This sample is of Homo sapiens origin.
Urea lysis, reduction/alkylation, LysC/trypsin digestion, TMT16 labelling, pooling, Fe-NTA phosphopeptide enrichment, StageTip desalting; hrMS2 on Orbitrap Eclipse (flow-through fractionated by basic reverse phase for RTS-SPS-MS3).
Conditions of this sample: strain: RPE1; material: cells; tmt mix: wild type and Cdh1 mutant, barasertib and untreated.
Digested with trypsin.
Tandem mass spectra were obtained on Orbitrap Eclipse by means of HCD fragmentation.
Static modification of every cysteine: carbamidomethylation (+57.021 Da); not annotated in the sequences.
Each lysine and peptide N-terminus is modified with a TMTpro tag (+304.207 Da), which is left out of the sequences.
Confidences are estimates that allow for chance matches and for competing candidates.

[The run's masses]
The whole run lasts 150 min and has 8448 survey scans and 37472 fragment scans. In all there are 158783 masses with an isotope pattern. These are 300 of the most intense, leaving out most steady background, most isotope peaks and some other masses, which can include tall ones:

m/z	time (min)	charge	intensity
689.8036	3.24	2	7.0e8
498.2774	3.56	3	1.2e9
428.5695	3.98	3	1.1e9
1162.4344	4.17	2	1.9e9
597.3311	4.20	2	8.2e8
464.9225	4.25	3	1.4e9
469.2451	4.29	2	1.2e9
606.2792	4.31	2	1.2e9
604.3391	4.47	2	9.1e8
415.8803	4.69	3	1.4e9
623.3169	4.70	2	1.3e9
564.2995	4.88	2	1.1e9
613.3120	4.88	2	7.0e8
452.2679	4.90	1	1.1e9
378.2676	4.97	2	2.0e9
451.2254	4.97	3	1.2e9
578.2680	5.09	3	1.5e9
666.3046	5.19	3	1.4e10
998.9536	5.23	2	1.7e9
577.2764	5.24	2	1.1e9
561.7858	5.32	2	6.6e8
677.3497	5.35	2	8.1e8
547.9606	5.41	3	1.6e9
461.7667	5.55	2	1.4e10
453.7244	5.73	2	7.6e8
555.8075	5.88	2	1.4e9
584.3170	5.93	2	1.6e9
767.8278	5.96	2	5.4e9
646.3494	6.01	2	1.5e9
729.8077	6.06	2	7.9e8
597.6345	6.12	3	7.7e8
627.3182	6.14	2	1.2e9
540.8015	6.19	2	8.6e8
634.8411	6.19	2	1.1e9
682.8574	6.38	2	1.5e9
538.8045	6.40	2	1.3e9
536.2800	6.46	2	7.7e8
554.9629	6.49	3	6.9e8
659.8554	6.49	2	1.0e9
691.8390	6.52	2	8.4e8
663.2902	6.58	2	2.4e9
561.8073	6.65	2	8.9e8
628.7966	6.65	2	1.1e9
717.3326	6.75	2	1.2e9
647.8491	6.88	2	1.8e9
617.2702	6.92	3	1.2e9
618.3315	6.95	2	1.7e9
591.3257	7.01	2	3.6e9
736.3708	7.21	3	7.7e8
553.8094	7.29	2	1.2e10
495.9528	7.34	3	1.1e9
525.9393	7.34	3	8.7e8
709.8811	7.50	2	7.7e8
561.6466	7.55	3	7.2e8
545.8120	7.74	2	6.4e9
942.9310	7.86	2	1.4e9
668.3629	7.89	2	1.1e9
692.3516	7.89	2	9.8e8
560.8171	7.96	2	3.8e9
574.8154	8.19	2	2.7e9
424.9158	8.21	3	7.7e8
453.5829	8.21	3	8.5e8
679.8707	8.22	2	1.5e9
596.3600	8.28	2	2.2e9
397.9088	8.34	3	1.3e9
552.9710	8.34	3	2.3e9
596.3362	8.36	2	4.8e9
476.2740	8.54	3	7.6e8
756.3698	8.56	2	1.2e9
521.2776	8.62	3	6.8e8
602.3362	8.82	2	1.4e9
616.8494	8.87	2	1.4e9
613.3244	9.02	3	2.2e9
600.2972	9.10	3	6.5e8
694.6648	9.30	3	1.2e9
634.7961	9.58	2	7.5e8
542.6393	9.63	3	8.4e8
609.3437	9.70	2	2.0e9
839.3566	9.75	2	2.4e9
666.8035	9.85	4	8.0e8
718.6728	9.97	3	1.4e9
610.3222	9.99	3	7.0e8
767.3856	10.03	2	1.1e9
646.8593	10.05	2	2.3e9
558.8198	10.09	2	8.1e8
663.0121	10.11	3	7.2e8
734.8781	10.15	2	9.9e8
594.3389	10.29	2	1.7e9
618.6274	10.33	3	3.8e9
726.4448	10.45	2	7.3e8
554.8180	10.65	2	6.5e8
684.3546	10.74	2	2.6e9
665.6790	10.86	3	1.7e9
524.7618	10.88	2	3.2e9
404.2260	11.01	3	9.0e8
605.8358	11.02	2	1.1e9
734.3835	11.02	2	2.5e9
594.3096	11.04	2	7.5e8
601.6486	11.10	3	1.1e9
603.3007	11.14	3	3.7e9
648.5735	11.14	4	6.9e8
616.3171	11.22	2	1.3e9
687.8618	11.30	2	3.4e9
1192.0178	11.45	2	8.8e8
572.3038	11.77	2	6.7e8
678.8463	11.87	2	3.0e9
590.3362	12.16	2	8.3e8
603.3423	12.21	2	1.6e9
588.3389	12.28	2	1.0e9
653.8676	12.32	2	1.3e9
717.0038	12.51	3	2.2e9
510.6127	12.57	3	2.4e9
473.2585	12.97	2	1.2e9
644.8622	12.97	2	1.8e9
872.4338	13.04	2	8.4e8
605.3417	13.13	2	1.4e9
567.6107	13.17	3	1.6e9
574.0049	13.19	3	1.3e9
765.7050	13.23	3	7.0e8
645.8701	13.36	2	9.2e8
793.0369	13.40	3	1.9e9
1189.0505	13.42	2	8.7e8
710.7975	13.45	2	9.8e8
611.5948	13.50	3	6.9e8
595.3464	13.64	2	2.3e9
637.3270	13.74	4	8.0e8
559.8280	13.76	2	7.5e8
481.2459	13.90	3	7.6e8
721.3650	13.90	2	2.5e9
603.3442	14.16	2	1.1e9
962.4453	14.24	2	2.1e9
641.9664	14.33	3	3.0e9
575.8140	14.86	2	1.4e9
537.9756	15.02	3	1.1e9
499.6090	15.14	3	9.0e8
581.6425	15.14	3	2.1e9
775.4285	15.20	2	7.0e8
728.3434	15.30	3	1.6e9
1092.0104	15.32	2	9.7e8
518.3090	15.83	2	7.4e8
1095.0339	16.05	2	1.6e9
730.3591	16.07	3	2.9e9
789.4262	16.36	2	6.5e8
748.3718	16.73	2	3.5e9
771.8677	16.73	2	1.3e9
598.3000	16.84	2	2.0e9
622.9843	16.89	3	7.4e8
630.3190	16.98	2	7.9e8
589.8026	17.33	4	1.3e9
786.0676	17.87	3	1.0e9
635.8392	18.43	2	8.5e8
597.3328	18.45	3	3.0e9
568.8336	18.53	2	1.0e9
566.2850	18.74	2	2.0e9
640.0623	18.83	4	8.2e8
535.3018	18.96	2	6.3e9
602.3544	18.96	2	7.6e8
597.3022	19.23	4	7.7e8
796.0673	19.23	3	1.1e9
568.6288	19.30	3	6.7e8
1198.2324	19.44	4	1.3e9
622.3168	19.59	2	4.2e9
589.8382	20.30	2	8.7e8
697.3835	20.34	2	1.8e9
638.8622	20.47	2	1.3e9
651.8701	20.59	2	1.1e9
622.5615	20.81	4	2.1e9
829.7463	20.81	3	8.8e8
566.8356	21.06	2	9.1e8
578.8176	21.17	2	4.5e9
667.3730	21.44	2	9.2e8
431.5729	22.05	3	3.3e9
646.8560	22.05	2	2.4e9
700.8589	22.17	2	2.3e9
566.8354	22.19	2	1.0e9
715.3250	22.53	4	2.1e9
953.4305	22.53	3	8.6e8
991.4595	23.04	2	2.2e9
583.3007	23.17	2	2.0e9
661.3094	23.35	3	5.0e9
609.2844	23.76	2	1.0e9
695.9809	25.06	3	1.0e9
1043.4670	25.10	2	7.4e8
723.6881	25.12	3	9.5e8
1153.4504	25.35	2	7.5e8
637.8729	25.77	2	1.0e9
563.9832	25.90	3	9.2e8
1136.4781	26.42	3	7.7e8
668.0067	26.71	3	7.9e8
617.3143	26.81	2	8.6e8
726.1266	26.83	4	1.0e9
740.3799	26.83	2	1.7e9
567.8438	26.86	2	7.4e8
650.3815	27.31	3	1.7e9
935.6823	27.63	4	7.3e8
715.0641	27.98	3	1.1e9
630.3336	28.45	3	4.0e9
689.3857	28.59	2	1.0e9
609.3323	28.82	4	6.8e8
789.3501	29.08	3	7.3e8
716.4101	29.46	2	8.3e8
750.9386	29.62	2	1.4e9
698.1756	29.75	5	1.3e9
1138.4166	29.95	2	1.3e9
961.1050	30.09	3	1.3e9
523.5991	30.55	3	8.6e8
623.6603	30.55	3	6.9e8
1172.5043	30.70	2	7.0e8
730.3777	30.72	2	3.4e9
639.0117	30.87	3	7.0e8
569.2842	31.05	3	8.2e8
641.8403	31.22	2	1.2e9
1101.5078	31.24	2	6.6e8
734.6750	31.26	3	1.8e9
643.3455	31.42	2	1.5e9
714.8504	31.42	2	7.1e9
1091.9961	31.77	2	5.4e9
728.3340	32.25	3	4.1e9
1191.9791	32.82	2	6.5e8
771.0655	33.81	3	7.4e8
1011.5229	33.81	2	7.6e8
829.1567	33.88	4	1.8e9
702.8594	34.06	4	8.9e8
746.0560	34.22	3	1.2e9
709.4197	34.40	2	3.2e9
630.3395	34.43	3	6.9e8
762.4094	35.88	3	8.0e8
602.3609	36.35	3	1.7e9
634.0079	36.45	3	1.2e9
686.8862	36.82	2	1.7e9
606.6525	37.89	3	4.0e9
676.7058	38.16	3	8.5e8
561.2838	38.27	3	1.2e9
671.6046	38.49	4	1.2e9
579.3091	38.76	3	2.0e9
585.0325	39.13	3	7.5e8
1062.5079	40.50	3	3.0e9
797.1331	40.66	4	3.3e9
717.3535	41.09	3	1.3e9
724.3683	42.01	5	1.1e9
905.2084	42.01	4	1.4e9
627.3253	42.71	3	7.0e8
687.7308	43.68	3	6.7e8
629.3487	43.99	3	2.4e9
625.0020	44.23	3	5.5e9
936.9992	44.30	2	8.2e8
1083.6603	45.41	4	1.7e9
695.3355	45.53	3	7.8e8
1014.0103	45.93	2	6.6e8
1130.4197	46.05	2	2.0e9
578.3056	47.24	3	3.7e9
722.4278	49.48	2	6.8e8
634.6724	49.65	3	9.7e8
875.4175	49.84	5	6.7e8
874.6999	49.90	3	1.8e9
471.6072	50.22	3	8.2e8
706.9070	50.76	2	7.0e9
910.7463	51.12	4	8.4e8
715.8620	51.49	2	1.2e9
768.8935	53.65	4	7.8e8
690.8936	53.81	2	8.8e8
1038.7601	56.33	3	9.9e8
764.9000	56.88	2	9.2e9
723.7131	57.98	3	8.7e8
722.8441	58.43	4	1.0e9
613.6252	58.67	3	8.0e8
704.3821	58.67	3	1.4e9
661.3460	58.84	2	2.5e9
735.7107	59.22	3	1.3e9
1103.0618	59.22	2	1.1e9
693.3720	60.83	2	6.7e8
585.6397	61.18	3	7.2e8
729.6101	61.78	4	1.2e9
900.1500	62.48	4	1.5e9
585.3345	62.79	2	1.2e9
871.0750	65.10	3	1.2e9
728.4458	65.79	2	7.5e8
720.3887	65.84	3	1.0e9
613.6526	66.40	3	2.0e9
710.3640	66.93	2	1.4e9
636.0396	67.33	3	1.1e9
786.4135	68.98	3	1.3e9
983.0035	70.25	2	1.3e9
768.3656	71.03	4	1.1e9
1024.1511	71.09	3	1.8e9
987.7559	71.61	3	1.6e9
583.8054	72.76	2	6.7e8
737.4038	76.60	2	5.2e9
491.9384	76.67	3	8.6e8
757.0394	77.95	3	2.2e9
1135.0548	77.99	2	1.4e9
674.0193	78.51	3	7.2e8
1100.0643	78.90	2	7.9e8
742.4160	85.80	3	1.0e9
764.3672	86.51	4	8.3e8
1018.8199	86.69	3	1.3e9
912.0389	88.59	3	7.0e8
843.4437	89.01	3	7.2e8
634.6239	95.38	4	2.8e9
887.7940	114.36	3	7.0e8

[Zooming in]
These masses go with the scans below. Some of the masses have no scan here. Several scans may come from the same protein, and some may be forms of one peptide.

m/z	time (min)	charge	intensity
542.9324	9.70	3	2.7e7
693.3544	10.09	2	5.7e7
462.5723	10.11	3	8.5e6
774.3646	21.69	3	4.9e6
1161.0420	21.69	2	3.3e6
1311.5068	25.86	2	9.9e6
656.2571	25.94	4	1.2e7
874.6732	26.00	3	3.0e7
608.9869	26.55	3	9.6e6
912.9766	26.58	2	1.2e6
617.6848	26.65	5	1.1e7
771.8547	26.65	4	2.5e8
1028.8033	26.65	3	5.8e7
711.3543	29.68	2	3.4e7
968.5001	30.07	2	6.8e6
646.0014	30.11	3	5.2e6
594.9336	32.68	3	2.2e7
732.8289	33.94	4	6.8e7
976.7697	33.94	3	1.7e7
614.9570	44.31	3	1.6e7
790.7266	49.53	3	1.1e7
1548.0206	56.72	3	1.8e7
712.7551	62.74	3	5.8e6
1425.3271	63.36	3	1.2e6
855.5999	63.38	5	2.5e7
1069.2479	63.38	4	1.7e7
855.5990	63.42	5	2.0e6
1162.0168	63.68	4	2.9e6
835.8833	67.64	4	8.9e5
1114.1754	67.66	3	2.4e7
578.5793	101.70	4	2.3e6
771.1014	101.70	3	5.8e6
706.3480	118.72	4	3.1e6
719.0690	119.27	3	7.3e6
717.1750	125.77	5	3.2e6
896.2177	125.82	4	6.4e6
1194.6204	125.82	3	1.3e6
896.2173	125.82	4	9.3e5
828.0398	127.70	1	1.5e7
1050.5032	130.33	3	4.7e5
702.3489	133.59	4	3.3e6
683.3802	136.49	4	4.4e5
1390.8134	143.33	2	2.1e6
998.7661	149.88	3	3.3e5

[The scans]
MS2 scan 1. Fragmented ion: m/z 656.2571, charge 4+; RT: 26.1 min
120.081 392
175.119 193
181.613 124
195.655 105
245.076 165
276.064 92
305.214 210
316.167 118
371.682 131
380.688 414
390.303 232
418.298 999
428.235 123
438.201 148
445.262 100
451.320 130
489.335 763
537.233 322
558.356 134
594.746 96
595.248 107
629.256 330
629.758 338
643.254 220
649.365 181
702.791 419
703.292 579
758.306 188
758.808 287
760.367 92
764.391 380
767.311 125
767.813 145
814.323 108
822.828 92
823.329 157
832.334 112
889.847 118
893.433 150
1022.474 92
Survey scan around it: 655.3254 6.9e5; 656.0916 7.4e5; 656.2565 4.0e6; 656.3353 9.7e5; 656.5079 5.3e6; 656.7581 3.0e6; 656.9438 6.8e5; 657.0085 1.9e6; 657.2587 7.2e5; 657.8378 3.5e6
Candidate: IACDEEFS[+79.9663]DS[+79.9663]EDEGEGGRR (very high, 99%)
From: Histone deacetylase 2 (HDAC2, Q92769)
Peak assignments: 120.081: imm. F; 175.119: y1; 245.076: int. DE; 276.064: int. CD; 305.214: whole tag; 316.167: y6^2; 371.682: y7-H2O^2; 380.688: y7^2; 390.303: a1; 418.298: b1; 428.235: y4-NH3; 438.201: y8^2; 445.262: y4; 489.335: b2; 537.233: y10-H3PO4^2; 594.746: y11-H3PO4^2; 595.248: y11-H3PO4^2 isotope; 649.365: b3; 760.367: y7; 764.391: b4; 893.433: b5; 1022.474: b6

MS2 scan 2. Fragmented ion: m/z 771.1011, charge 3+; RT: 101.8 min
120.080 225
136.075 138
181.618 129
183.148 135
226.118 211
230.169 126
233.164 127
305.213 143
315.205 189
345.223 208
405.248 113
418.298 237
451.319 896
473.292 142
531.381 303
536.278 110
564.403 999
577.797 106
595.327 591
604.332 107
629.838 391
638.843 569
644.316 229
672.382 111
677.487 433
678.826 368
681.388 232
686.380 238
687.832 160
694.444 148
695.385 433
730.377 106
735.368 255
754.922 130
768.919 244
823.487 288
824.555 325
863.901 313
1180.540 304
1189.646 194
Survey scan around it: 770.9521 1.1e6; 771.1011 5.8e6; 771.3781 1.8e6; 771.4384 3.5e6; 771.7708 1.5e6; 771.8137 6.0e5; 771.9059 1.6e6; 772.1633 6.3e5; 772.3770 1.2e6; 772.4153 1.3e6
Candidate: RVS[+79.9663]SSGLTDSLFILK (moderate, 80%) / RVSSS[+79.9663]GLTDSLFILK (very low, 10%) / RVSS[+79.9663]SGLTDSLFILK (very low, 5%)
From: DENN domain-containing protein 1B (DENND1B, Q6P3S1)
Peak assignments (best match): 120.080: imm. F; 305.213: whole tag; 315.205: b3-H3PO4^2; 451.319: y1; 536.278: b7^2; 564.403: y2; 577.797: b8-H2O^2; 595.327: b9-H3PO4^2; 638.843: b10-H3PO4^2; 644.316: b9^2; 677.487: y3; 678.826: b10-H2O^2; 687.832: b10^2; 695.385: b11-H3PO4^2; 735.368: b11-H2O^2; 768.919: b12-H3PO4^2; 824.555: y4; 1189.646: b9-H3PO4

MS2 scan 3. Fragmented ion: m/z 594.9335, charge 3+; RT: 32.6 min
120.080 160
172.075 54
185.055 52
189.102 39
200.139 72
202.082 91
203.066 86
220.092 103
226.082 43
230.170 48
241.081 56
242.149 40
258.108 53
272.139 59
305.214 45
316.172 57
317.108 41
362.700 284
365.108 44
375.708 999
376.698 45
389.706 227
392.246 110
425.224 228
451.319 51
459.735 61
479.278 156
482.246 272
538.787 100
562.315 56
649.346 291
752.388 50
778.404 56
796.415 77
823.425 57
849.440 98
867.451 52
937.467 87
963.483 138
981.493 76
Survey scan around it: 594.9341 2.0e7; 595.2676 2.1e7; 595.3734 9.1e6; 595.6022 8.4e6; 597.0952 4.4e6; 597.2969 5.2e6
Candidate: SSTS[+79.9663]FANIQENSN (low, 50%) / SST[+79.9663]SFANIQENSN (low, 45%)
From: Osteopetrosis-associated transmembrane protein 1 (OSTM1, Q86WC4)
Peak assignments (best match): 120.080: imm. F; 202.082: y2-H2O; 203.066: y2-NH3; 220.092: y2; 305.214: whole tag; 317.108: y3-NH3; 392.246: b1; 479.278: b2; 562.315: b3-H2O; 649.346: b4-H3PO4; 796.415: b5-H3PO4; 867.451: b6-H3PO4; 981.493: b7-H3PO4

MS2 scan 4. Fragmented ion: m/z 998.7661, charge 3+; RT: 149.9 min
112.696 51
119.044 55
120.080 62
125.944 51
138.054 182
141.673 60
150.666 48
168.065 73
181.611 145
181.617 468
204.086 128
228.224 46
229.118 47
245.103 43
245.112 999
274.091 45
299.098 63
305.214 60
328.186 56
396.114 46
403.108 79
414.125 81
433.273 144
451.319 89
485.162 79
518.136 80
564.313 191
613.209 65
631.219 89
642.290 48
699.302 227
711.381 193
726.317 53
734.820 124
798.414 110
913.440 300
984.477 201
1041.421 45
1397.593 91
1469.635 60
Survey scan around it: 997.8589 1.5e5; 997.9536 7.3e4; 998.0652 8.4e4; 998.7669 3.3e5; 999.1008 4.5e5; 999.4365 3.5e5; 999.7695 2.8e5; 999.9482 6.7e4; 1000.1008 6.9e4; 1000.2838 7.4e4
Candidate: QMFSDAGS[+79.9663]GDDALDGDDDLVIDIPE (high, 90%)
From: INO80 complex subunit E (INO80E, Q8NBZ0)
Peak assignments: 120.080: imm. F; 229.118: int. LD; 245.112: y2; 305.214: whole tag; 328.186: int. DLV; 403.108: int. DGDD; 433.273: b1; 564.313: b2; 711.381: b3; 798.414: b4; 913.440: b5; 984.477: b6; 1397.593: b11-H3PO4

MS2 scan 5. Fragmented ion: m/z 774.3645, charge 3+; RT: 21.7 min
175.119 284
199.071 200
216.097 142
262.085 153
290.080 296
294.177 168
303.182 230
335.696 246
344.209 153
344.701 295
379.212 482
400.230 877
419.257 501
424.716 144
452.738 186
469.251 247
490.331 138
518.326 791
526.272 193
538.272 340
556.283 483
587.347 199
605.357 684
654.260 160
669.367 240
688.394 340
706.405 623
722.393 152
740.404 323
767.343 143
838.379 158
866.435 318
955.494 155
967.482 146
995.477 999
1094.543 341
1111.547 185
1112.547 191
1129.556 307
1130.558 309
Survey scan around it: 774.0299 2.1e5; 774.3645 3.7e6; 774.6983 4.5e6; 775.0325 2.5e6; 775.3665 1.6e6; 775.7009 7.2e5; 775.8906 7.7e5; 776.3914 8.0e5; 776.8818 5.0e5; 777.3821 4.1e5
Candidate: NVSTCEVSSSQAISS[+79.9663]PQR (very high, 98%)
From: Homeodomain-interacting protein kinase 2 (HIPK2, Q9H2X6)
Peak assignments: 175.119: y1; 216.097: int. SQ; 262.085: int. TC; 290.080: int. CE; 400.230: y3; 419.257: b1; 469.251: y4-H3PO4; 490.331: a2; 518.326: b2; 556.283: y5-H3PO4; 587.347: b3-H2O; 605.357: b3; 654.260: y5; 669.367: y6-H3PO4; 688.394: b4-H2O; 706.405: b4; 740.404: y7-H3PO4; 767.343: y6; 838.379: y7; 866.435: b5; 955.494: y9-H3PO4; 967.482: a6; 995.477: b6; 1094.543: b7; 1129.556: y11-H3PO4; 1130.558: y11-H3PO4 isotope

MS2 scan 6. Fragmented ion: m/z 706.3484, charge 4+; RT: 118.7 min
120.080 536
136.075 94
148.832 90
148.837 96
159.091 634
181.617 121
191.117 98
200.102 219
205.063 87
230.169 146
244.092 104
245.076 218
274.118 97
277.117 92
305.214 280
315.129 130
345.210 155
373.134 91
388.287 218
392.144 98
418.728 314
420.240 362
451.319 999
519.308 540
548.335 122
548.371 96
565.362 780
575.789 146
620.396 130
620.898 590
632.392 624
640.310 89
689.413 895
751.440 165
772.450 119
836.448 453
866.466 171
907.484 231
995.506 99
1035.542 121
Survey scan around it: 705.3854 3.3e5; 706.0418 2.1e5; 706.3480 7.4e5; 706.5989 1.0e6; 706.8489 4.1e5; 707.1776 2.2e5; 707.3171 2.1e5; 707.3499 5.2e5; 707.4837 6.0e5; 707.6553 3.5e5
Candidate: DVLGM[+15.9949]AQDEMAQAFEDWNK (very high, 99%)
From: 6-phosphogluconate dehydrogenase, decarboxylating (PGD, P52209)
Peak assignments: 120.080: imm. F; 159.091: imm. W; 200.102: int. AQ; 205.063: int. GM[+15.9949]; 244.092: int. QD; 245.076: int. DE; 277.117: int. FE; 305.214: whole tag; 315.129: int. AQD; 373.134: int. QDE; 392.144: int. FED; 420.240: b1; 451.319: y1; 519.308: b2; 548.335: y2-NH3; 565.362: y2; 632.392: b3; 689.413: b4; 751.440: y3; 772.450: b5-CH4SO; 836.448: b5; 866.466: y4; 907.484: b6; 995.506: y5; 1035.542: b7

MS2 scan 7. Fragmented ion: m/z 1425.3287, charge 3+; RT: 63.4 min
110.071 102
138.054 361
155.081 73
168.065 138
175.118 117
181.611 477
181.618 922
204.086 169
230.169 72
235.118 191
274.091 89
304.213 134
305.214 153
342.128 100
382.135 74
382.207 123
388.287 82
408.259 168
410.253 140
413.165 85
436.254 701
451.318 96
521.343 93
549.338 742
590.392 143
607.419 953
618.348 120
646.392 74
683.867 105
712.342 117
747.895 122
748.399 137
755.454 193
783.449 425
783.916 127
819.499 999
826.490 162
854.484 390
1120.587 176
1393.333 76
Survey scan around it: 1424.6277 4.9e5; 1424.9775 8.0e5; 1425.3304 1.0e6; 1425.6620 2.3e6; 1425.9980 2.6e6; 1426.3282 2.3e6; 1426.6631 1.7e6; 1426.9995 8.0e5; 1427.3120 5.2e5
Candidate: MLPHAPGVQMQAIPEDAVHEDS[+79.9663]GDEDGEDPDKR (high, 90%)
From: Histone deacetylase 2 (HDAC2, Q92769)
Peak assignments: 110.071: imm. H; 155.081: int. PG; 175.118: y1; 235.118: int. PH; 304.213: y2^2; 305.214: whole tag; 342.128: int. PED; 382.135: int. HED; 382.207: int. PGVQ; 408.259: a1; 410.253: y4^2; 413.165: int. PEDA; 436.254: b1; 521.343: a2; 549.338: b2; 590.392: y2-NH3; 607.419: y2; 618.348: b9^2; 646.392: b3; 683.867: b10^2; 747.895: b11^2; 748.399: b11^2 isotope; 755.454: a4; 783.449: b4; 819.499: y4; 826.490: a5; 854.484: b5; 1120.587: y7

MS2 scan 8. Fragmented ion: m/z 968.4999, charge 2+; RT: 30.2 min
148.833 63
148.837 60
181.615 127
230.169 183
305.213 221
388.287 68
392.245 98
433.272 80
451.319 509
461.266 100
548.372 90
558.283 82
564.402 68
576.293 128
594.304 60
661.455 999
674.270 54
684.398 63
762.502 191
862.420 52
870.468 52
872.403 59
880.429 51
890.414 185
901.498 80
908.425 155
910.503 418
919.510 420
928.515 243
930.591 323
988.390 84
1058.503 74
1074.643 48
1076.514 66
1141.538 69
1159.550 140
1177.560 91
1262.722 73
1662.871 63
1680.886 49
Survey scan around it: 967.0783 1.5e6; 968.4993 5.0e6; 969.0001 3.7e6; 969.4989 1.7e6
Candidate: SS[+79.9663]DTSGSPATPLK (high, 95%)
From: Amyloid beta A4 precursor protein-binding family B member 1-interacting protein (APBB1IP, Q7Z5R6)
Peak assignments: 305.213: whole tag; 392.245: b1; 451.319: y1; 461.266: b2-H3PO4; 564.402: y2; 576.293: b3-H3PO4; 661.455: y3; 674.270: b3; 762.502: y4; 908.425: b7-H3PO4; 919.510: parent-H3PO4^2; 930.591: y6; 988.390: b7-H2O; 1074.643: y8; 1076.514: b9-H3PO4; 1177.560: b10-H3PO4; 1262.722: y10

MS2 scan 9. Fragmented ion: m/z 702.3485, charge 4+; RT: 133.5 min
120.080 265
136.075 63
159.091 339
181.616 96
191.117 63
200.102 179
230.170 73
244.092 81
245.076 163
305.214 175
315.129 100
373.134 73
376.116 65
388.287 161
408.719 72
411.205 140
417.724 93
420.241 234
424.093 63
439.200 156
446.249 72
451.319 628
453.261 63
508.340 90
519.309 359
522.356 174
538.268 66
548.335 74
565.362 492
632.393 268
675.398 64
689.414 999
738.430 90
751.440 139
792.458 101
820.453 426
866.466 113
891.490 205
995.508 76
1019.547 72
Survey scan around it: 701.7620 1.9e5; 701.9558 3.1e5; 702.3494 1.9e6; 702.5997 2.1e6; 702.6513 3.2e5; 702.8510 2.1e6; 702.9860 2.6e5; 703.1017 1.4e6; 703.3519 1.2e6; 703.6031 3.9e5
Compared with scan 6, the neutral mass is about 16.00 Da lighter. Shared peaks include scan 6's b2, b3, b4, y1, y2, y3, y4 and y5. Shifted by that mass: that scan's b5 to 820.453, b6 to 891.490, b7 to 1019.547.
Candidate: DVLGMAQDEMAQAFEDWNK (very high, 99%)
From: 6-phosphogluconate dehydrogenase, decarboxylating (PGD, P52209)
Peak assignments: 120.080: imm. F; 159.091: imm. W; 200.102: int. AQ; 244.092: int. QD; 245.076: int. DE; 305.214: whole tag; 315.129: int. AQD; 373.134: int. QDE; 376.116: int. DEM; 420.241: b1; 451.319: y1; 519.309: b2; 548.335: y2-NH3; 565.362: y2; 632.393: b3; 689.414: b4; 751.440: y3; 792.458: a5; 820.453: b5; 866.466: y4; 891.490: b6; 995.508: y5; 1019.547: b7

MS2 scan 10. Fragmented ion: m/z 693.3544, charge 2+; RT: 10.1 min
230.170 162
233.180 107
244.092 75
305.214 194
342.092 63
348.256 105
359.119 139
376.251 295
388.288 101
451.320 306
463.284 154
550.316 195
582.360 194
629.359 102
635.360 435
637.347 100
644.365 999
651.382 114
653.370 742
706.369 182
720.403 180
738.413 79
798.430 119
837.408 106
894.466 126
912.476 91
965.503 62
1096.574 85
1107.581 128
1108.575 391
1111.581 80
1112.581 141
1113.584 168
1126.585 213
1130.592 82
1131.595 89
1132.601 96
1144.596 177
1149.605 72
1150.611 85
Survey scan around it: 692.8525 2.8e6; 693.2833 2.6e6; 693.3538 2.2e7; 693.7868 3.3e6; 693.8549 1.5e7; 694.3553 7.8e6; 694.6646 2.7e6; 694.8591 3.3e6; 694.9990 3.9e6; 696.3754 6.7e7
Candidate: ASSSS[+79.9663]MK (very high, 98%)
From: Sorting nexin-9 (SNX9, Q9Y5X1)
Peak assignments: 305.214: whole tag; 348.256: a1; 376.251: b1; 451.320: y1; 463.284: b2; 550.316: b3; 582.360: y2; 637.347: b4; 644.365: parent-H3PO4^2; 651.382: y3-H3PO4; 706.369: b5-H3PO4; 738.413: y4-H3PO4; 837.408: b6-H3PO4; 912.476: y6-H3PO4

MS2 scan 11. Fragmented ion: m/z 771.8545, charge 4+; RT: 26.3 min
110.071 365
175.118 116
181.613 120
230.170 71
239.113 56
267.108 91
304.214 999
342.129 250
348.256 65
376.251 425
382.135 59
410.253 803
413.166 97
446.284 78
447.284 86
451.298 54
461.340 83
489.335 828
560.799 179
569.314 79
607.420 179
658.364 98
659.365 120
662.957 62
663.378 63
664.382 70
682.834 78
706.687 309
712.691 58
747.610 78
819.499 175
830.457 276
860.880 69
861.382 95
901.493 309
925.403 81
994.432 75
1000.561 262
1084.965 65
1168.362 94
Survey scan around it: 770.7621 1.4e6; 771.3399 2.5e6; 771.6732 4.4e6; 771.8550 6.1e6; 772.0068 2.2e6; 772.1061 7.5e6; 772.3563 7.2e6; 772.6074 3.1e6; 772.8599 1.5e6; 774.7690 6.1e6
Relative to scan 7, this peptide measures about 1189.58 Da lighter. Shared peaks include that scan's y1, y2, y2^2, y4 and y4^2.
Candidate: AIPEDAVHEDS[+79.9663]GDEDGEDPDKR (very high, 99%)
From: Histone deacetylase 2 (HDAC2, Q92769)
Peak assignments: 110.071: imm. H; 175.118: y1; 239.113: int. HE-CO; 267.108: int. HE; 304.214: y2^2; 342.129: int. PED; 348.256: a1; 376.251: b1; 382.135: int. HED; 410.253: y4^2; 413.166: int. PEDA; 461.340: a2; 489.335: b2; 560.799: y7^2; 569.314: b8^2; 607.420: y2; 682.834: y9^2; 819.499: y4; 830.457: b5; 901.493: b6; 1000.561: b7

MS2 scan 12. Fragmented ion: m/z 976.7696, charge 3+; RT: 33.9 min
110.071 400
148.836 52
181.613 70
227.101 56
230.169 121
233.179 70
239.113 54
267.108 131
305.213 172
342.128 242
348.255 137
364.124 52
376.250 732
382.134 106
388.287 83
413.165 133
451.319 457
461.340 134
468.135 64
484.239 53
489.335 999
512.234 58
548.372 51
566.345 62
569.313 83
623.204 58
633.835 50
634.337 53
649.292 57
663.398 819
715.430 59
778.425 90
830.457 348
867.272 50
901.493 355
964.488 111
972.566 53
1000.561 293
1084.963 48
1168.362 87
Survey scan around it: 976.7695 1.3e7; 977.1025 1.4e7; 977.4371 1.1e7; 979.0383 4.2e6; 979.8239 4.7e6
Relative to scan 11, this peptide measures about 156.10 Da lighter. Recurring here: scan 11's b1, b2, b5, b6, b7 and b8^2. Shifted by that mass: that scan's y2 to 451.319 (y1 here), y4 to 663.398 (y3 here).
Candidate: AIPEDAVHEDS[+79.9663]GDEDGEDPDK (very high, 99%)
From: Histone deacetylase 2 (HDAC2, Q92769)
Peak assignments: 110.071: imm. H; 227.101: int. PE; 239.113: int. HE-CO; 267.108: int. HE; 305.213: whole tag; 342.128: int. PED; 348.255: a1; 364.124: int. HED-H2O; 376.250: b1; 382.134: int. HED; 413.165: int. PEDA; 451.319: y1; 461.340: a2; 489.335: b2; 512.234: int. PEDAV; 566.345: y2; 569.313: b8^2; 633.835: b9^2; 634.337: b9^2 isotope; 649.292: int. PEDAVH; 663.398: y3; 715.430: b4; 778.425: y4; 830.457: b5; 901.493: b6; 964.488: y6; 972.566: a7; 1000.561: b7

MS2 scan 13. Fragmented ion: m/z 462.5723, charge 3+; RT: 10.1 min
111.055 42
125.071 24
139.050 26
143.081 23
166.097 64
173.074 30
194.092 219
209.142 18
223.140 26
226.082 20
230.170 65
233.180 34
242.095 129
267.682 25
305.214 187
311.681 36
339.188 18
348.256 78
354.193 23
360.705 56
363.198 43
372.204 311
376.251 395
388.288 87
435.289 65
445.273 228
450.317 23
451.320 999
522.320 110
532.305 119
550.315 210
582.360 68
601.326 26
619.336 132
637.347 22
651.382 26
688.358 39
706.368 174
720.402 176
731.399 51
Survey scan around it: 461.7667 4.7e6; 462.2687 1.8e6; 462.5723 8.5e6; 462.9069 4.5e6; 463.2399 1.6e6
The same neutral mass as scan 10, in a different charge state and at about the same time. Shared peaks include that scan's b1, b3, b4, y1 and y2.
Candidate: ASSSS[+79.9663]MK (high, 85%) / ASSS[+79.9663]SMK (very low, 10%)
From: Sorting nexin-9 (SNX9, Q9Y5X1)
Peak assignments (best match): 305.214: whole tag; 348.256: a1; 376.251: b1; 435.289: a2; 445.273: b2-H2O; 451.320: y1; 522.320: a3; 532.305: b3-H2O; 550.315: b3; 582.360: y2; 619.336: b4-H2O; 637.347: b4; 651.382: y3-H3PO4; 706.368: b5-H3PO4

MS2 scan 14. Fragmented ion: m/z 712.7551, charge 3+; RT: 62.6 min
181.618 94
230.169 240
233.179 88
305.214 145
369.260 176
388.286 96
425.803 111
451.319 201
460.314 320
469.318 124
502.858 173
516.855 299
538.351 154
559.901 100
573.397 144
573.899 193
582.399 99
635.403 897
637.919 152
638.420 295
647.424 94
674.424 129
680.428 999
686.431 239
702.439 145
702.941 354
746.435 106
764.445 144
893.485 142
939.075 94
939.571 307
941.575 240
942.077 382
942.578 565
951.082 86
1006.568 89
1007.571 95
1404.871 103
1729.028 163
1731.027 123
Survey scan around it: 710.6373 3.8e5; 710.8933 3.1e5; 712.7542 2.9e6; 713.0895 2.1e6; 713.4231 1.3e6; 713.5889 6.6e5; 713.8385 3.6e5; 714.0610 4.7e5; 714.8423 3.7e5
Candidate: KIS[+79.9663]ILEEPSK (very high, 99%)
From: SPATS2-like protein (SPATS2L, Q9NUQ6)
Peak assignments: 305.214: whole tag; 369.260: b1^2; 425.803: b2^2; 451.319: y1; 460.314: b3-H3PO4^2; 516.855: b4-H3PO4^2; 538.351: y2; 573.397: b5-H3PO4^2; 573.899: b5-H3PO4^2 isotope; 635.403: y3; 637.919: b6-H3PO4^2; 702.439: b7-H3PO4^2; 746.435: y4-H2O; 764.445: y4; 893.485: y5; 1006.568: y6; 1007.571: y6 isotope

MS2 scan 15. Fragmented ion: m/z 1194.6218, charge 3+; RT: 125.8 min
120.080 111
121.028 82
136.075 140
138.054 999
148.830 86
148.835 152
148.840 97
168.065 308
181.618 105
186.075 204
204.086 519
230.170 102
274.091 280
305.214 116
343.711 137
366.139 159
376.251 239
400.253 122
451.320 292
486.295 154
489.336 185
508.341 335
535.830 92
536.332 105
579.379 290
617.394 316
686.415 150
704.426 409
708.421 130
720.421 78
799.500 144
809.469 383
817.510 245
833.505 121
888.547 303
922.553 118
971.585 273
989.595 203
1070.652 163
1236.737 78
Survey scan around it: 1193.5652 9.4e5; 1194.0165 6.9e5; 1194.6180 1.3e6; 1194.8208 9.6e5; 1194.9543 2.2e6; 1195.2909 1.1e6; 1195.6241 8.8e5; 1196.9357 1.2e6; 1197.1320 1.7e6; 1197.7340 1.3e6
Candidate: ALQSLATVFSSSGYQGETDLNDAITEAGK (high, 90%)
From: Sorting nexin-9 (SNX9, Q9Y5X1)
Peak assignments: 120.080: imm. F; 136.075: imm. Y; 305.214: whole tag; 376.251: b1; 451.320: y1; 489.336: b2; 508.341: y2; 579.379: y3; 617.394: b3; 686.415: b4-H2O; 704.426: b4; 708.421: y4; 799.500: b5-H2O; 809.469: y5; 817.510: b5; 888.547: b6; 922.553: y6; 971.585: b7-H2O; 989.595: b7; 1070.652: b8-H2O

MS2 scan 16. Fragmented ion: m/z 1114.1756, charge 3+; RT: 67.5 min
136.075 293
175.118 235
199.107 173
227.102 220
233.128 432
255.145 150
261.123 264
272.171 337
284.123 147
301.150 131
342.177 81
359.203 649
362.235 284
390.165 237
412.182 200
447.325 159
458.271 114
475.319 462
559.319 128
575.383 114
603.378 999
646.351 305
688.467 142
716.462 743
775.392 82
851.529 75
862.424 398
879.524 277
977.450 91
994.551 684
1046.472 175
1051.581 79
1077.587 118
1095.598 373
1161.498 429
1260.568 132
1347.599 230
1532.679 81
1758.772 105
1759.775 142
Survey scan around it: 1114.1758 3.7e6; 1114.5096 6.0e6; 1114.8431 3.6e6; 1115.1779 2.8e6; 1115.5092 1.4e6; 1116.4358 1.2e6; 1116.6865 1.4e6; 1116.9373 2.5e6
Candidate: GIQLYDTPYEPEGQSVDS[+79.9663]DSESTVSPR (very high, 99%)
From: SH2 domain-containing adapter protein B (SHB, Q15464)
Peak assignments: 136.075: imm. Y; 175.118: y1; 199.107: int. TP; 227.102: int. EP; 233.128: int. PY-CO; 255.145: y2-NH3; 261.123: int. PY; 272.171: y2; 284.123: int. PEG; 342.177: y3-NH3; 359.203: y3; 362.235: b1; 390.165: int. PYE; 412.182: int. PEGQ; 447.325: a2; 458.271: y4; 475.319: b2; 559.319: y5; 575.383: a3; 603.378: b3; 646.351: y6; 688.467: a4; 716.462: b4; 775.392: y7; 851.529: a5; 862.424: y8; 879.524: b5; 977.450: y9; 994.551: b6; 1046.472: y10-H3PO4; 1077.587: b7-H2O; 1095.598: b7; 1161.498: y11-H3PO4; 1260.568: y12-H3PO4; 1347.599: y13-H3PO4; 1532.679: y15-H3PO4; 1758.772: y17-H3PO4; 1759.775: y17-H3PO4 isotope

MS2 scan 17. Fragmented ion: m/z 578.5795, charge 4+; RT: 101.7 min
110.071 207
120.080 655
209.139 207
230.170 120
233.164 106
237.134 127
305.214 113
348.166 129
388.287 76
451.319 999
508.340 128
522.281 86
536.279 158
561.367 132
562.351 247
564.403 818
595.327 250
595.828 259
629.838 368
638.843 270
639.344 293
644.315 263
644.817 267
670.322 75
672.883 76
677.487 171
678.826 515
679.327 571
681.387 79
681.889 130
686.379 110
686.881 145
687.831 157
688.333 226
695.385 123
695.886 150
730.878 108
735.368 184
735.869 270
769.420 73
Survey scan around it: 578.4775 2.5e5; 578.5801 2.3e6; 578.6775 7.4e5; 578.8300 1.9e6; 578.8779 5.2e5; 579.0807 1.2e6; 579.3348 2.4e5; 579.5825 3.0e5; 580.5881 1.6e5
Candidate: RVSSS[+79.9663]GLTDSLFILK (low, 40%) / RVSS[+79.9663]SGLTDSLFILK (very low, 30%) / RVS[+79.9663]SSGLTDSLFILK (very low, 20%) / RVSSSGLT[+79.9663]DSLFILK (very low, 5%)
From: DENN domain-containing protein 1B (DENND1B, Q6P3S1)
Peak assignments (best match): 120.080: imm. F; 305.214: whole tag; 451.319: y1; 536.279: b7^2; 564.403: y2; 595.327: b9-H3PO4^2; 595.828: b9-H3PO4^2 isotope; 638.843: b10-H3PO4^2; 639.344: b10-H3PO4^2 isotope; 644.315: b9^2; 644.817: b9^2 isotope; 677.487: y3; 678.826: b10-H2O^2; 679.327: b10-H2O^2 isotope; 687.831: b10^2; 688.333: b10^2 isotope; 695.385: b11-H3PO4^2; 695.886: b11-H3PO4^2 isotope; 735.368: b11-H2O^2; 735.869: b11-H2O^2 isotope

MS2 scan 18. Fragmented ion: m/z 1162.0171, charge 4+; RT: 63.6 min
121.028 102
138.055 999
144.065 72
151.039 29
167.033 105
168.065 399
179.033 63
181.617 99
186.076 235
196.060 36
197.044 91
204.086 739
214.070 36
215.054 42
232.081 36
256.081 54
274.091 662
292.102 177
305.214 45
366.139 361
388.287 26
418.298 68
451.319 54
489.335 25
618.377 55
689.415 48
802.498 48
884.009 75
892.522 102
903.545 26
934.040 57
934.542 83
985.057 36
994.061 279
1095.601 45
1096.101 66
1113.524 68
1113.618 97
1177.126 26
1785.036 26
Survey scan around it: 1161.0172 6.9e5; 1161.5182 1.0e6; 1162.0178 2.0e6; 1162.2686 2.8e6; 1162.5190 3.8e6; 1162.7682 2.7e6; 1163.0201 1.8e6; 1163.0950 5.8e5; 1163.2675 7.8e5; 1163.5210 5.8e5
Candidate: LAEALTTSQN[+2861.0001]K (high, 90%)
From: Inter-alpha-trypsin inhibitor heavy chain H4 (ITIH4, Q3T052, Bos taurus), a common contaminant
Peak assignments: 138.055: HexNAc fragment; 144.065: HexNAc fragment; 168.065: HexNAc-2H2O; 186.076: HexNAc-H2O; 204.086: HexNAc; 274.091: NeuAc-H2O; 292.102: NeuAc; 305.214: whole tag; 366.139: HexHexNAc; 418.298: b1; 451.319: y1; 489.335: b2; 618.377: b3; 689.415: b4; 802.498: b5; 892.522: Y0^2; 903.545: b6; 994.061: Y1^2; 1095.601: Y2^2; 1096.101: Y2^2 isotope

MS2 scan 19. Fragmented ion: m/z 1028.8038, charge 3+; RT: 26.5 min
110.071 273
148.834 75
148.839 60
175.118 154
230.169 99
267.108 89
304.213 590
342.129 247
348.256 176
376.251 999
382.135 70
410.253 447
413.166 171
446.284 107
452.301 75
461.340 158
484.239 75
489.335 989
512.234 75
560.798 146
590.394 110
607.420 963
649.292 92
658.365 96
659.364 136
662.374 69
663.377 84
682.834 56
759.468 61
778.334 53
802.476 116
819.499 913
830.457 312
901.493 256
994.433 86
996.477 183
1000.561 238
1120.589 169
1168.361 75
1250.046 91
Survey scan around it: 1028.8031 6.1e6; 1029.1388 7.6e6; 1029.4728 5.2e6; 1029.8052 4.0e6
Same neutral mass as scan 11, at another charge and at about the same time. The peaks in common include scan 11's b7, y1, y2, y2^2, y4, y4^2, y7^2 and y9^2.
Candidate: AIPEDAVHEDS[+79.9663]GDEDGEDPDKR (high, 90%)
From: Histone deacetylase 2 (HDAC2, Q92769)
Peak assignments: 110.071: imm. H; 175.118: y1; 267.108: int. HE; 304.213: y2^2; 342.129: int. PED; 348.256: a1; 376.251: b1; 382.135: int. HED; 410.253: y4^2; 413.166: int. PEDA; 461.340: a2; 489.335: b2; 512.234: int. PEDAV; 560.798: y7^2; 590.394: y2-NH3; 607.420: y2; 649.292: int. PEDAVH; 682.834: y9^2; 802.476: y4-NH3; 819.499: y4; 830.457: b5; 901.493: b6; 1000.561: b7; 1120.589: y7

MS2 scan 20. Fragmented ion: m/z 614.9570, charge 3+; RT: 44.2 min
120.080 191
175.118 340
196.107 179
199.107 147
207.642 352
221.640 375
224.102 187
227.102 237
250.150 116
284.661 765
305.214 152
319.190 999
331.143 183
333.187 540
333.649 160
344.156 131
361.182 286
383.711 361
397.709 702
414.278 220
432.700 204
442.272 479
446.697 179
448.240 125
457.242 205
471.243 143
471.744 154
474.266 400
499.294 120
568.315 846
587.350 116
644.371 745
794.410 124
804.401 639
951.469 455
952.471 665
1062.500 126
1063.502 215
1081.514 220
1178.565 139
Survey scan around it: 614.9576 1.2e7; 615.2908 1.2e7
Candidate: HGS[+79.9663]PEFCGILGER (very high, 99%)
From: SH2 domain-containing adapter protein B (SHB, Q15464)
Peak assignments: 120.080: imm. F; 175.118: y1; 199.107: int. PE-CO; 221.640: b1^2; 227.102: int. PE; 250.150: b2^2; 284.661: b3-H3PO4^2; 305.214: whole tag; 331.143: int. CGI; 333.187: b4-H3PO4^2; 333.649: b3^2; 344.156: y3-NH3; 361.182: y3; 397.709: b5-H3PO4^2; 414.278: a1; 442.272: b1; 446.697: b5^2; 457.242: y4-NH3; 471.243: b6-H3PO4^2; 471.744: b6-H3PO4^2 isotope; 474.266: y4; 499.294: b2; 568.315: b3-H3PO4; 587.350: y5; 644.371: y6; 794.410: b5-H3PO4; 804.401: y7; 951.469: y8; 1062.500: y9-H2O

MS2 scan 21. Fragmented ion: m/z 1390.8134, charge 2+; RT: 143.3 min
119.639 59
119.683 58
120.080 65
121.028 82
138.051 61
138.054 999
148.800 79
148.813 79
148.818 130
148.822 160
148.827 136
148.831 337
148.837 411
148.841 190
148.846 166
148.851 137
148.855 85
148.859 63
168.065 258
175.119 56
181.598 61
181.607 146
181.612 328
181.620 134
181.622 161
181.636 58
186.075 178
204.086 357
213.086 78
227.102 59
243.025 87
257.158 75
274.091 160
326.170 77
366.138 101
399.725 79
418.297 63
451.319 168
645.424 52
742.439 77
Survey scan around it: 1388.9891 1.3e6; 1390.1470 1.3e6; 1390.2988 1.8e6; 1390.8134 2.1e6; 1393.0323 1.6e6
Candidate: no reliable match

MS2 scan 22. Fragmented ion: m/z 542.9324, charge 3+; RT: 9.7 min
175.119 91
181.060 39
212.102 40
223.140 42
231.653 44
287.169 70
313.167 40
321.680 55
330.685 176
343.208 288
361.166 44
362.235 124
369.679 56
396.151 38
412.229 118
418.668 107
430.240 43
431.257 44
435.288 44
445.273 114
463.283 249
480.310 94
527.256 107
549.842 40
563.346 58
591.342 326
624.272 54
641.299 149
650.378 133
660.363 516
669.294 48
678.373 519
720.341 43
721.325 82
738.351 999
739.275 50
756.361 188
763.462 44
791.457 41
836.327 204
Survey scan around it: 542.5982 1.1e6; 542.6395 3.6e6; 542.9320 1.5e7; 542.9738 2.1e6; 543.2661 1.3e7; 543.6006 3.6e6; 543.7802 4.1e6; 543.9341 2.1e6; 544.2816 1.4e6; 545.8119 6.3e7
Candidate: GTQSIPNDS[+79.9663]PAR (very high, 99%)
From: Coordinator of PRMT5 and differentiation stimulator (COPRS, Q9NQ92)
Peak assignments: 175.119: y1; 212.102: int. PN; 343.208: y3; 362.235: b1; 369.679: y7-H3PO4^2; 412.229: y4-H3PO4; 418.668: y7^2; 435.288: a2; 445.273: b2-H2O; 463.283: b2; 527.256: y5-H3PO4; 563.346: a3; 591.342: b3; 624.272: y11-H2O^2; 641.299: y6-H3PO4; 650.378: a4; 660.363: b4-H2O; 678.373: b4; 738.351: y7-H3PO4; 739.275: y6; 763.462: a5; 791.457: b5; 836.327: y7

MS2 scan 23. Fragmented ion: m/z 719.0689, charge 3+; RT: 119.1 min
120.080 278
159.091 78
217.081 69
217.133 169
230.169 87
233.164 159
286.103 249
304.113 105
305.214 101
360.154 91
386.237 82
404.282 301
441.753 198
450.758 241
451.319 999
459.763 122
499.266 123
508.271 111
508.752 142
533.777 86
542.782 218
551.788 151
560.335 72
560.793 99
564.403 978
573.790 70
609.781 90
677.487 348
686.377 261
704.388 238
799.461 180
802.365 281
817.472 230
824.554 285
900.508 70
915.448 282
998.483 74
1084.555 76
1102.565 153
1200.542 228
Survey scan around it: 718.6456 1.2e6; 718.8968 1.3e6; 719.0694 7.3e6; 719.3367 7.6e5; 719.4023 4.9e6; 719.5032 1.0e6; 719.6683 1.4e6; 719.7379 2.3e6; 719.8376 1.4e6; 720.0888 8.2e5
Candidate: VSS[+79.9663]SGLTDSLFILK (low, 50%) / VS[+79.9663]SSGLTDSLFILK (very low, 25%) / VSSS[+79.9663]GLTDSLFILK (very low, 20%)
From: DENN domain-containing protein 1B (DENND1B, Q6P3S1)
Peak assignments (best match): 120.080: imm. F; 217.081: int. TD; 286.103: int. TDS-H2O; 304.113: int. TDS; 305.214: whole tag; 404.282: b1; 451.319: y1; 560.335: b3-H3PO4; 564.403: y2; 677.487: y3; 704.388: b5-H3PO4; 802.365: b5; 817.472: b6-H3PO4; 824.554: y4; 915.448: b6; 998.483: b7-H2O; 1200.542: b9-H2O

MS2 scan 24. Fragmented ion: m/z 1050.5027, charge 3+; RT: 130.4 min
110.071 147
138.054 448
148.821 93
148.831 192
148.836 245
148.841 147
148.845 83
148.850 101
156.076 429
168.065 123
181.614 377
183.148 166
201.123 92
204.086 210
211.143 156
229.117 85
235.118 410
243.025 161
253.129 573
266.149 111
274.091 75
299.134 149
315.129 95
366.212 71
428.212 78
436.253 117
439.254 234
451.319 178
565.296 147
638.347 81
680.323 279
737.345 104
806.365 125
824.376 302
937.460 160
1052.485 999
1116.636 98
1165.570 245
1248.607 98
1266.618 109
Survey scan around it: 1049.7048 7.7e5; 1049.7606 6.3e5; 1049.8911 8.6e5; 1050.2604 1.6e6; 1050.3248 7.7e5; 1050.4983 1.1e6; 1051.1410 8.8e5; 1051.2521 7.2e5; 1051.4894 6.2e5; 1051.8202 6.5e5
Candidate: MEDGSLDITQS[+79.9663]IEDDPLLDAQLLPH (high, 95%)
From: Transmembrane protein 192 (TMEM192, Q8IY95)
Peak assignments: 110.071: imm. H; 156.076: y1; 183.148: int. PL-CO; 201.123: int. SL; 211.143: int. PL; 229.117: int. LD; 235.118: y2-H2O; 253.129: y2; 315.129: int. DAQ; 366.212: y3; 428.212: int. LDAQ; 436.253: b1; 439.254: int. DPLL; 565.296: b2; 638.347: int. PLLDAQ; 680.323: b3; 737.345: b4; 806.365: b5-H2O; 824.376: b5; 937.460: b6; 1052.485: b7; 1116.636: y10; 1165.570: b8; 1248.607: b9-H2O; 1266.618: b9

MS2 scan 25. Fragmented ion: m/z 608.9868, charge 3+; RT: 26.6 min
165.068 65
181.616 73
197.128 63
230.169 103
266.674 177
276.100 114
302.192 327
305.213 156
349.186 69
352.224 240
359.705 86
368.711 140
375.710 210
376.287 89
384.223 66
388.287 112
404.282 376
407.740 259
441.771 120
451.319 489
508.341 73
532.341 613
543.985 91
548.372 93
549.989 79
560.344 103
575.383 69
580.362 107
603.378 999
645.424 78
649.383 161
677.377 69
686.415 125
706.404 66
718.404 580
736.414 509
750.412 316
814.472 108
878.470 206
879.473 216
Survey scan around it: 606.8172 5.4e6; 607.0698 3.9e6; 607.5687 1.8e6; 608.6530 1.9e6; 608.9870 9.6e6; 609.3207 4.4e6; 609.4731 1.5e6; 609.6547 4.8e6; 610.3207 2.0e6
Candidate: VQAM[+15.9949]QISS[+79.9663]EK (high, 90%) / VQAM[+15.9949]QIS[+79.9663]SEK (very low, 10%)
From: Protein CDV3 homolog (CDV3, Q9UKY7)
Peak assignments (best match): 276.100: int. M[+15.9949]Q; 305.213: whole tag; 368.711: y4-H3PO4^2; 376.287: a1; 404.282: b1; 451.319: y1; 532.341: b2; 575.383: a3; 580.362: y2; 603.378: b3; 649.383: y3-H3PO4; 686.415: b4-CH4SO; 736.414: y4-H3PO4; 750.412: b4; 814.472: b5-CH4SO; 878.470: b5; 879.473: b5 isotope

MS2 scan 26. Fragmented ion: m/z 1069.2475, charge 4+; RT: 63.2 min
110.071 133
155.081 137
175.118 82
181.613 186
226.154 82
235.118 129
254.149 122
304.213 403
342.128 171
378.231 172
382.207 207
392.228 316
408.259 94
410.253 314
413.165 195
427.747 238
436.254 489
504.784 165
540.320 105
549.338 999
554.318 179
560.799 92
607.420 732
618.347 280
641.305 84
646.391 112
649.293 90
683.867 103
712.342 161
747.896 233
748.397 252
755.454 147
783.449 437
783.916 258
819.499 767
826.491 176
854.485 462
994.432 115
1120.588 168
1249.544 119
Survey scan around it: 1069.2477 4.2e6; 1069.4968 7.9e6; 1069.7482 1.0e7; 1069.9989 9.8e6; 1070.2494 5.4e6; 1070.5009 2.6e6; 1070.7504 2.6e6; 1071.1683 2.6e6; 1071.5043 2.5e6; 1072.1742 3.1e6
Same neutral mass as scan 7, at another charge and at about the same time. Shared peaks include that scan's b10^2, b11^2, y1, y2, y2^2, y4, y4^2 and y7.
Candidate: MLPHAPGVQMQAIPEDAVHEDS[+79.9663]GDEDGEDPDKR (high, 90%)
From: Histone deacetylase 2 (HDAC2, Q92769)
Peak assignments: 110.071: imm. H; 155.081: int. PG; 175.118: y1; 235.118: int. PH; 254.149: int. PGV; 304.213: y2^2; 342.128: int. PED; 382.207: int. PGVQ; 392.228: b4^2; 408.259: a1; 410.253: y4^2; 413.165: int. PEDA; 427.747: b5^2; 436.254: b1; 504.784: b7^2; 549.338: b2; 554.318: b8^2; 560.799: y7^2; 607.420: y2; 618.347: b9^2; 641.305: int. PGVQMQ; 646.391: b3; 649.293: int. PEDAVH; 683.867: b10^2; 747.896: b11^2; 748.397: b11^2 isotope; 755.454: a4; 783.449: b4; 819.499: y4; 826.491: a5; 854.485: b5; 1120.588: y7; 1249.544: y20-H3PO4^2

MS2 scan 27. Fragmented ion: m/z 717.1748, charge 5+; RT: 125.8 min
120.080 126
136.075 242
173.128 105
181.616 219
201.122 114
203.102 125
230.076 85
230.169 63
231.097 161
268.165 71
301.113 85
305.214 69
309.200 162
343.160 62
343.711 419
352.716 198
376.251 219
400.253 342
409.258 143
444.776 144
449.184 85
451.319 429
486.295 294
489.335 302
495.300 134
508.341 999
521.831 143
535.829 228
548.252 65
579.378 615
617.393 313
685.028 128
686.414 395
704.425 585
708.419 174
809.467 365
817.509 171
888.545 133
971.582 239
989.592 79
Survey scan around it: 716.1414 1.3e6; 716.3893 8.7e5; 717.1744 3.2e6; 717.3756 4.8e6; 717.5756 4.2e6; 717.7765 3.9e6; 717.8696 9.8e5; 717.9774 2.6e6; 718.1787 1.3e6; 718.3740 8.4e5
The same neutral mass as scan 15, in a different charge state and at about the same time. The peaks in common include that scan's b5, b6, b7, y1, y2, y3, y4 and y5.
Candidate: ALQSLATVFSSSGYQGETDLNDAITEAGK (high, 90%)
From: Sorting nexin-9 (SNX9, Q9Y5X1)
Peak assignments: 120.080: imm. F; 136.075: imm. Y; 173.128: int. SL-CO; 201.122: int. SL; 203.102: int. ET-CO; 230.076: int. ND; 231.097: int. ET; 301.113: int. NDA; 305.214: whole tag; 343.160: int. DLN; 376.251: b1; 451.319: y1; 489.335: b2; 508.341: y2; 579.378: y3; 617.393: b3; 686.414: b4-H2O; 704.425: b4; 708.419: y4; 809.467: y5; 817.509: b5; 888.545: b6; 971.582: b7-H2O; 989.592: b7

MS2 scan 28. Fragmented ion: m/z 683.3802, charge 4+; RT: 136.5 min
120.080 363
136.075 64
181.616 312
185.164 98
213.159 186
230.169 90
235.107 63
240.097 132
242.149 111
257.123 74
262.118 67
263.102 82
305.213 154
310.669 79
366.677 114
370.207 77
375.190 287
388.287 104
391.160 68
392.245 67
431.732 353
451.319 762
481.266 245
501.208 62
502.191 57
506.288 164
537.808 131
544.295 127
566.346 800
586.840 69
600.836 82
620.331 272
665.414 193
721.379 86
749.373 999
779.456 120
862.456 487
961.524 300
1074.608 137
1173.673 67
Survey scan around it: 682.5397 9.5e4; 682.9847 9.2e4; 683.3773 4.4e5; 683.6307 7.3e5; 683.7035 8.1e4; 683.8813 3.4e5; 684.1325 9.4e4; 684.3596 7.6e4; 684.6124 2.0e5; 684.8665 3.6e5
Candidate: SNNEIVLVLQQFDFNVDK (very high, 99%)
From: SPATS2-like protein (SPATS2L, Q9NUQ6)
Peak assignments: 120.080: imm. F; 185.164: int. IV-CO; 213.159: int. IV; 235.107: int. FD-CO; 242.149: int. LQ; 257.123: int. QQ; 262.118: int. FN; 263.102: int. FD; 305.213: whole tag; 370.207: int. LQQ; 391.160: int. QFD; 392.245: b1; 451.319: y1; 506.288: b2; 566.346: y2; 620.331: b3; 665.414: y3; 721.379: a4; 749.373: b4; 779.456: y4; 862.456: b5; 961.524: b6; 1074.608: b7; 1173.673: b8

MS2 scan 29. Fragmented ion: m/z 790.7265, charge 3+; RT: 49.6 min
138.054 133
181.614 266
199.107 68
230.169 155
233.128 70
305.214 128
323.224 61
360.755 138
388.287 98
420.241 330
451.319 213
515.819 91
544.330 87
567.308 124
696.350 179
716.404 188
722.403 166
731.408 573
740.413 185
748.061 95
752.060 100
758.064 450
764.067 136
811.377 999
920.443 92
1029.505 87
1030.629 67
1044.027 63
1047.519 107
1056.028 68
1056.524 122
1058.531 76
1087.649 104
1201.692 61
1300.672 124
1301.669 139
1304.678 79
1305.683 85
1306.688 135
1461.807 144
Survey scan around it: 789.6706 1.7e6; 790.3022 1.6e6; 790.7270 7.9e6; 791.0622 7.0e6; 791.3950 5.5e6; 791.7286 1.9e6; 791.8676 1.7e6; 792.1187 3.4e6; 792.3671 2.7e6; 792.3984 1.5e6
Candidate: DFEDPYNGPGSS[+79.9663]LRK (moderate, 65%) / DFEDPYNGPGS[+79.9663]SLRK (very low, 30%)
From: SH2 domain-containing adapter protein B (SHB, Q15464)
Peak assignments (best match): 305.214: whole tag; 360.755: y3^2; 420.241: b1; 451.319: y1; 515.819: y7-H3PO4^2; 544.330: y8-H3PO4^2; 567.308: b2; 696.350: b3; 731.408: y11-H3PO4^2; 758.064: parent-H3PO4^3; 811.377: b4; 1030.629: y7-H3PO4; 1087.649: y8-H3PO4; 1201.692: y9-H3PO4; 1461.807: y11-H3PO4

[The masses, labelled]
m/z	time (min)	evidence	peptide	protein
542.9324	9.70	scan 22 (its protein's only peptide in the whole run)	GTQSIPNDS[+79.9663]PAR	COPRS (rests on one peptide)
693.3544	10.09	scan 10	ASSSS[+79.9663]MK	SNX9
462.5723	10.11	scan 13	ASSSS[+79.9663]MK (site uncertain)	SNX9
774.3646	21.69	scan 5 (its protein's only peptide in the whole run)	NVSTCEVSSSQAISS[+79.9663]PQR	HIPK2 (rests on one peptide)
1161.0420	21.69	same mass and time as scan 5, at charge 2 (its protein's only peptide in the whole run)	NVSTCEVSSSQAISS[+79.9663]PQR	HIPK2 (rests on one peptide)
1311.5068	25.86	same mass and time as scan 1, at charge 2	IACDEEFS[+79.9663]DS[+79.9663]EDEGEGGRR	HDAC2
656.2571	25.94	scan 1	IACDEEFS[+79.9663]DS[+79.9663]EDEGEGGRR	HDAC2
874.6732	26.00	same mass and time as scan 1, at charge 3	IACDEEFS[+79.9663]DS[+79.9663]EDEGEGGRR	HDAC2
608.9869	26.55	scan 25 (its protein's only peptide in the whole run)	VQAM[+15.9949]QISS[+79.9663]EK (site uncertain)	CDV3 (rests on one peptide)
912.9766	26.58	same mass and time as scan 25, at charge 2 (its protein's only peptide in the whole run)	VQAM[+15.9949]QISS[+79.9663]EK (site uncertain)	CDV3 (rests on one peptide)
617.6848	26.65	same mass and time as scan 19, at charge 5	AIPEDAVHEDS[+79.9663]GDEDGEDPDKR	HDAC2
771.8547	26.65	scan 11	AIPEDAVHEDS[+79.9663]GDEDGEDPDKR	HDAC2
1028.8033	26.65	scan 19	AIPEDAVHEDS[+79.9663]GDEDGEDPDKR	HDAC2
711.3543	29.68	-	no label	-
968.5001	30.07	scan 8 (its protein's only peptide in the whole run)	SS[+79.9663]DTSGSPATPLK	APBB1IP (rests on one peptide)
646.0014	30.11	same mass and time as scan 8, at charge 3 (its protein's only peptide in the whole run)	SS[+79.9663]DTSGSPATPLK	APBB1IP (rests on one peptide)
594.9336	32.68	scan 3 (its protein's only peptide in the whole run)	SSTS[+79.9663]FANIQENSN (site uncertain)	OSTM1 (rests on one peptide)
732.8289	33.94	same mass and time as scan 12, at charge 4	AIPEDAVHEDS[+79.9663]GDEDGEDPDK	HDAC2
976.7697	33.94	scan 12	AIPEDAVHEDS[+79.9663]GDEDGEDPDK	HDAC2
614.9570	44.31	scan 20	HGS[+79.9663]PEFCGILGER	SHB
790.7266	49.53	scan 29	DFEDPYNGPGSS[+79.9663]LRK (site uncertain)	SHB
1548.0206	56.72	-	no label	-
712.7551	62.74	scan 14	KIS[+79.9663]ILEEPSK	SPATS2L
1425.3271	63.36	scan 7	MLPHAPGVQMQAIPEDAVHEDS[+79.9663]GDEDGEDPDKR	HDAC2
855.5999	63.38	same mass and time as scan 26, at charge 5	MLPHAPGVQMQAIPEDAVHEDS[+79.9663]GDEDGEDPDKR	HDAC2
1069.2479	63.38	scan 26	MLPHAPGVQMQAIPEDAVHEDS[+79.9663]GDEDGEDPDKR	HDAC2
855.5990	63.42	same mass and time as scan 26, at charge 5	MLPHAPGVQMQAIPEDAVHEDS[+79.9663]GDEDGEDPDKR	HDAC2
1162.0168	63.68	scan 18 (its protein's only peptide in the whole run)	LAEALTTSQN[+2861.0001]K	ITIH4 of Bos taurus, a contaminant (rests on one peptide)
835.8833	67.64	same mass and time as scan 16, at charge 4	GIQLYDTPYEPEGQSVDS[+79.9663]DSESTVSPR	SHB
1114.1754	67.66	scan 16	GIQLYDTPYEPEGQSVDS[+79.9663]DSESTVSPR	SHB
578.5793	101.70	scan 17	RVSSS[+79.9663]GLTDSLFILK (site uncertain)	DENND1B
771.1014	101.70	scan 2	RVS[+79.9663]SSGLTDSLFILK (site uncertain)	DENND1B
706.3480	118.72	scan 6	DVLGM[+15.9949]AQDEMAQAFEDWNK	PGD
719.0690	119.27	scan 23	VSS[+79.9663]SGLTDSLFILK (site uncertain)	DENND1B
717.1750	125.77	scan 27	ALQSLATVFSSSGYQGETDLNDAITEAGK	SNX9
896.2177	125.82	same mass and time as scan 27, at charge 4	ALQSLATVFSSSGYQGETDLNDAITEAGK	SNX9
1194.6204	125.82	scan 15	ALQSLATVFSSSGYQGETDLNDAITEAGK	SNX9
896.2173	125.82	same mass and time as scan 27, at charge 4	ALQSLATVFSSSGYQGETDLNDAITEAGK	SNX9
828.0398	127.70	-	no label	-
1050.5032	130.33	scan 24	MEDGSLDITQS[+79.9663]IEDDPLLDAQLLPH	TMEM192
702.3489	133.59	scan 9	DVLGMAQDEMAQAFEDWNK	PGD
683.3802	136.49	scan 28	SNNEIVLVLQQFDFNVDK	SPATS2L
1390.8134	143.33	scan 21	no label	-
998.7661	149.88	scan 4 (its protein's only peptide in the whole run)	QMFSDAGS[+79.9663]GDDALDGDDDLVIDIPE	INO80E (rests on one peptide)

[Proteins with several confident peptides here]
- Scans 1, 7, 11, 12, 19 and 26: 4 peptides of Histone deacetylase 2 (HDAC2, Q92769). These scans cover residues 373-405 and 415-433 of its 488 residues.
- Scans 2, 17 and 23: 2 peptides of DENN domain-containing protein 1B (DENND1B, Q6P3S1). These scans cover residues 650-664 of its 775 residues.
- Scans 10, 13, 15 and 27: 2 peptides of Sorting nexin-9 (SNX9, Q9Y5X1). These scans cover residues 196-202 and 441-469 of its 595 residues.
- Scans 14 and 28: 2 peptides of SPATS2-like protein (SPATS2L, Q9NUQ6). These scans cover residues 25-42 and 133-142 of its 558 residues.
- Scans 16, 20 and 29: 3 peptides of SH2 domain-containing adapter protein B (SHB, Q15464). These scans cover residues 91-105, 293-319 and 386-398 of its 509 residues.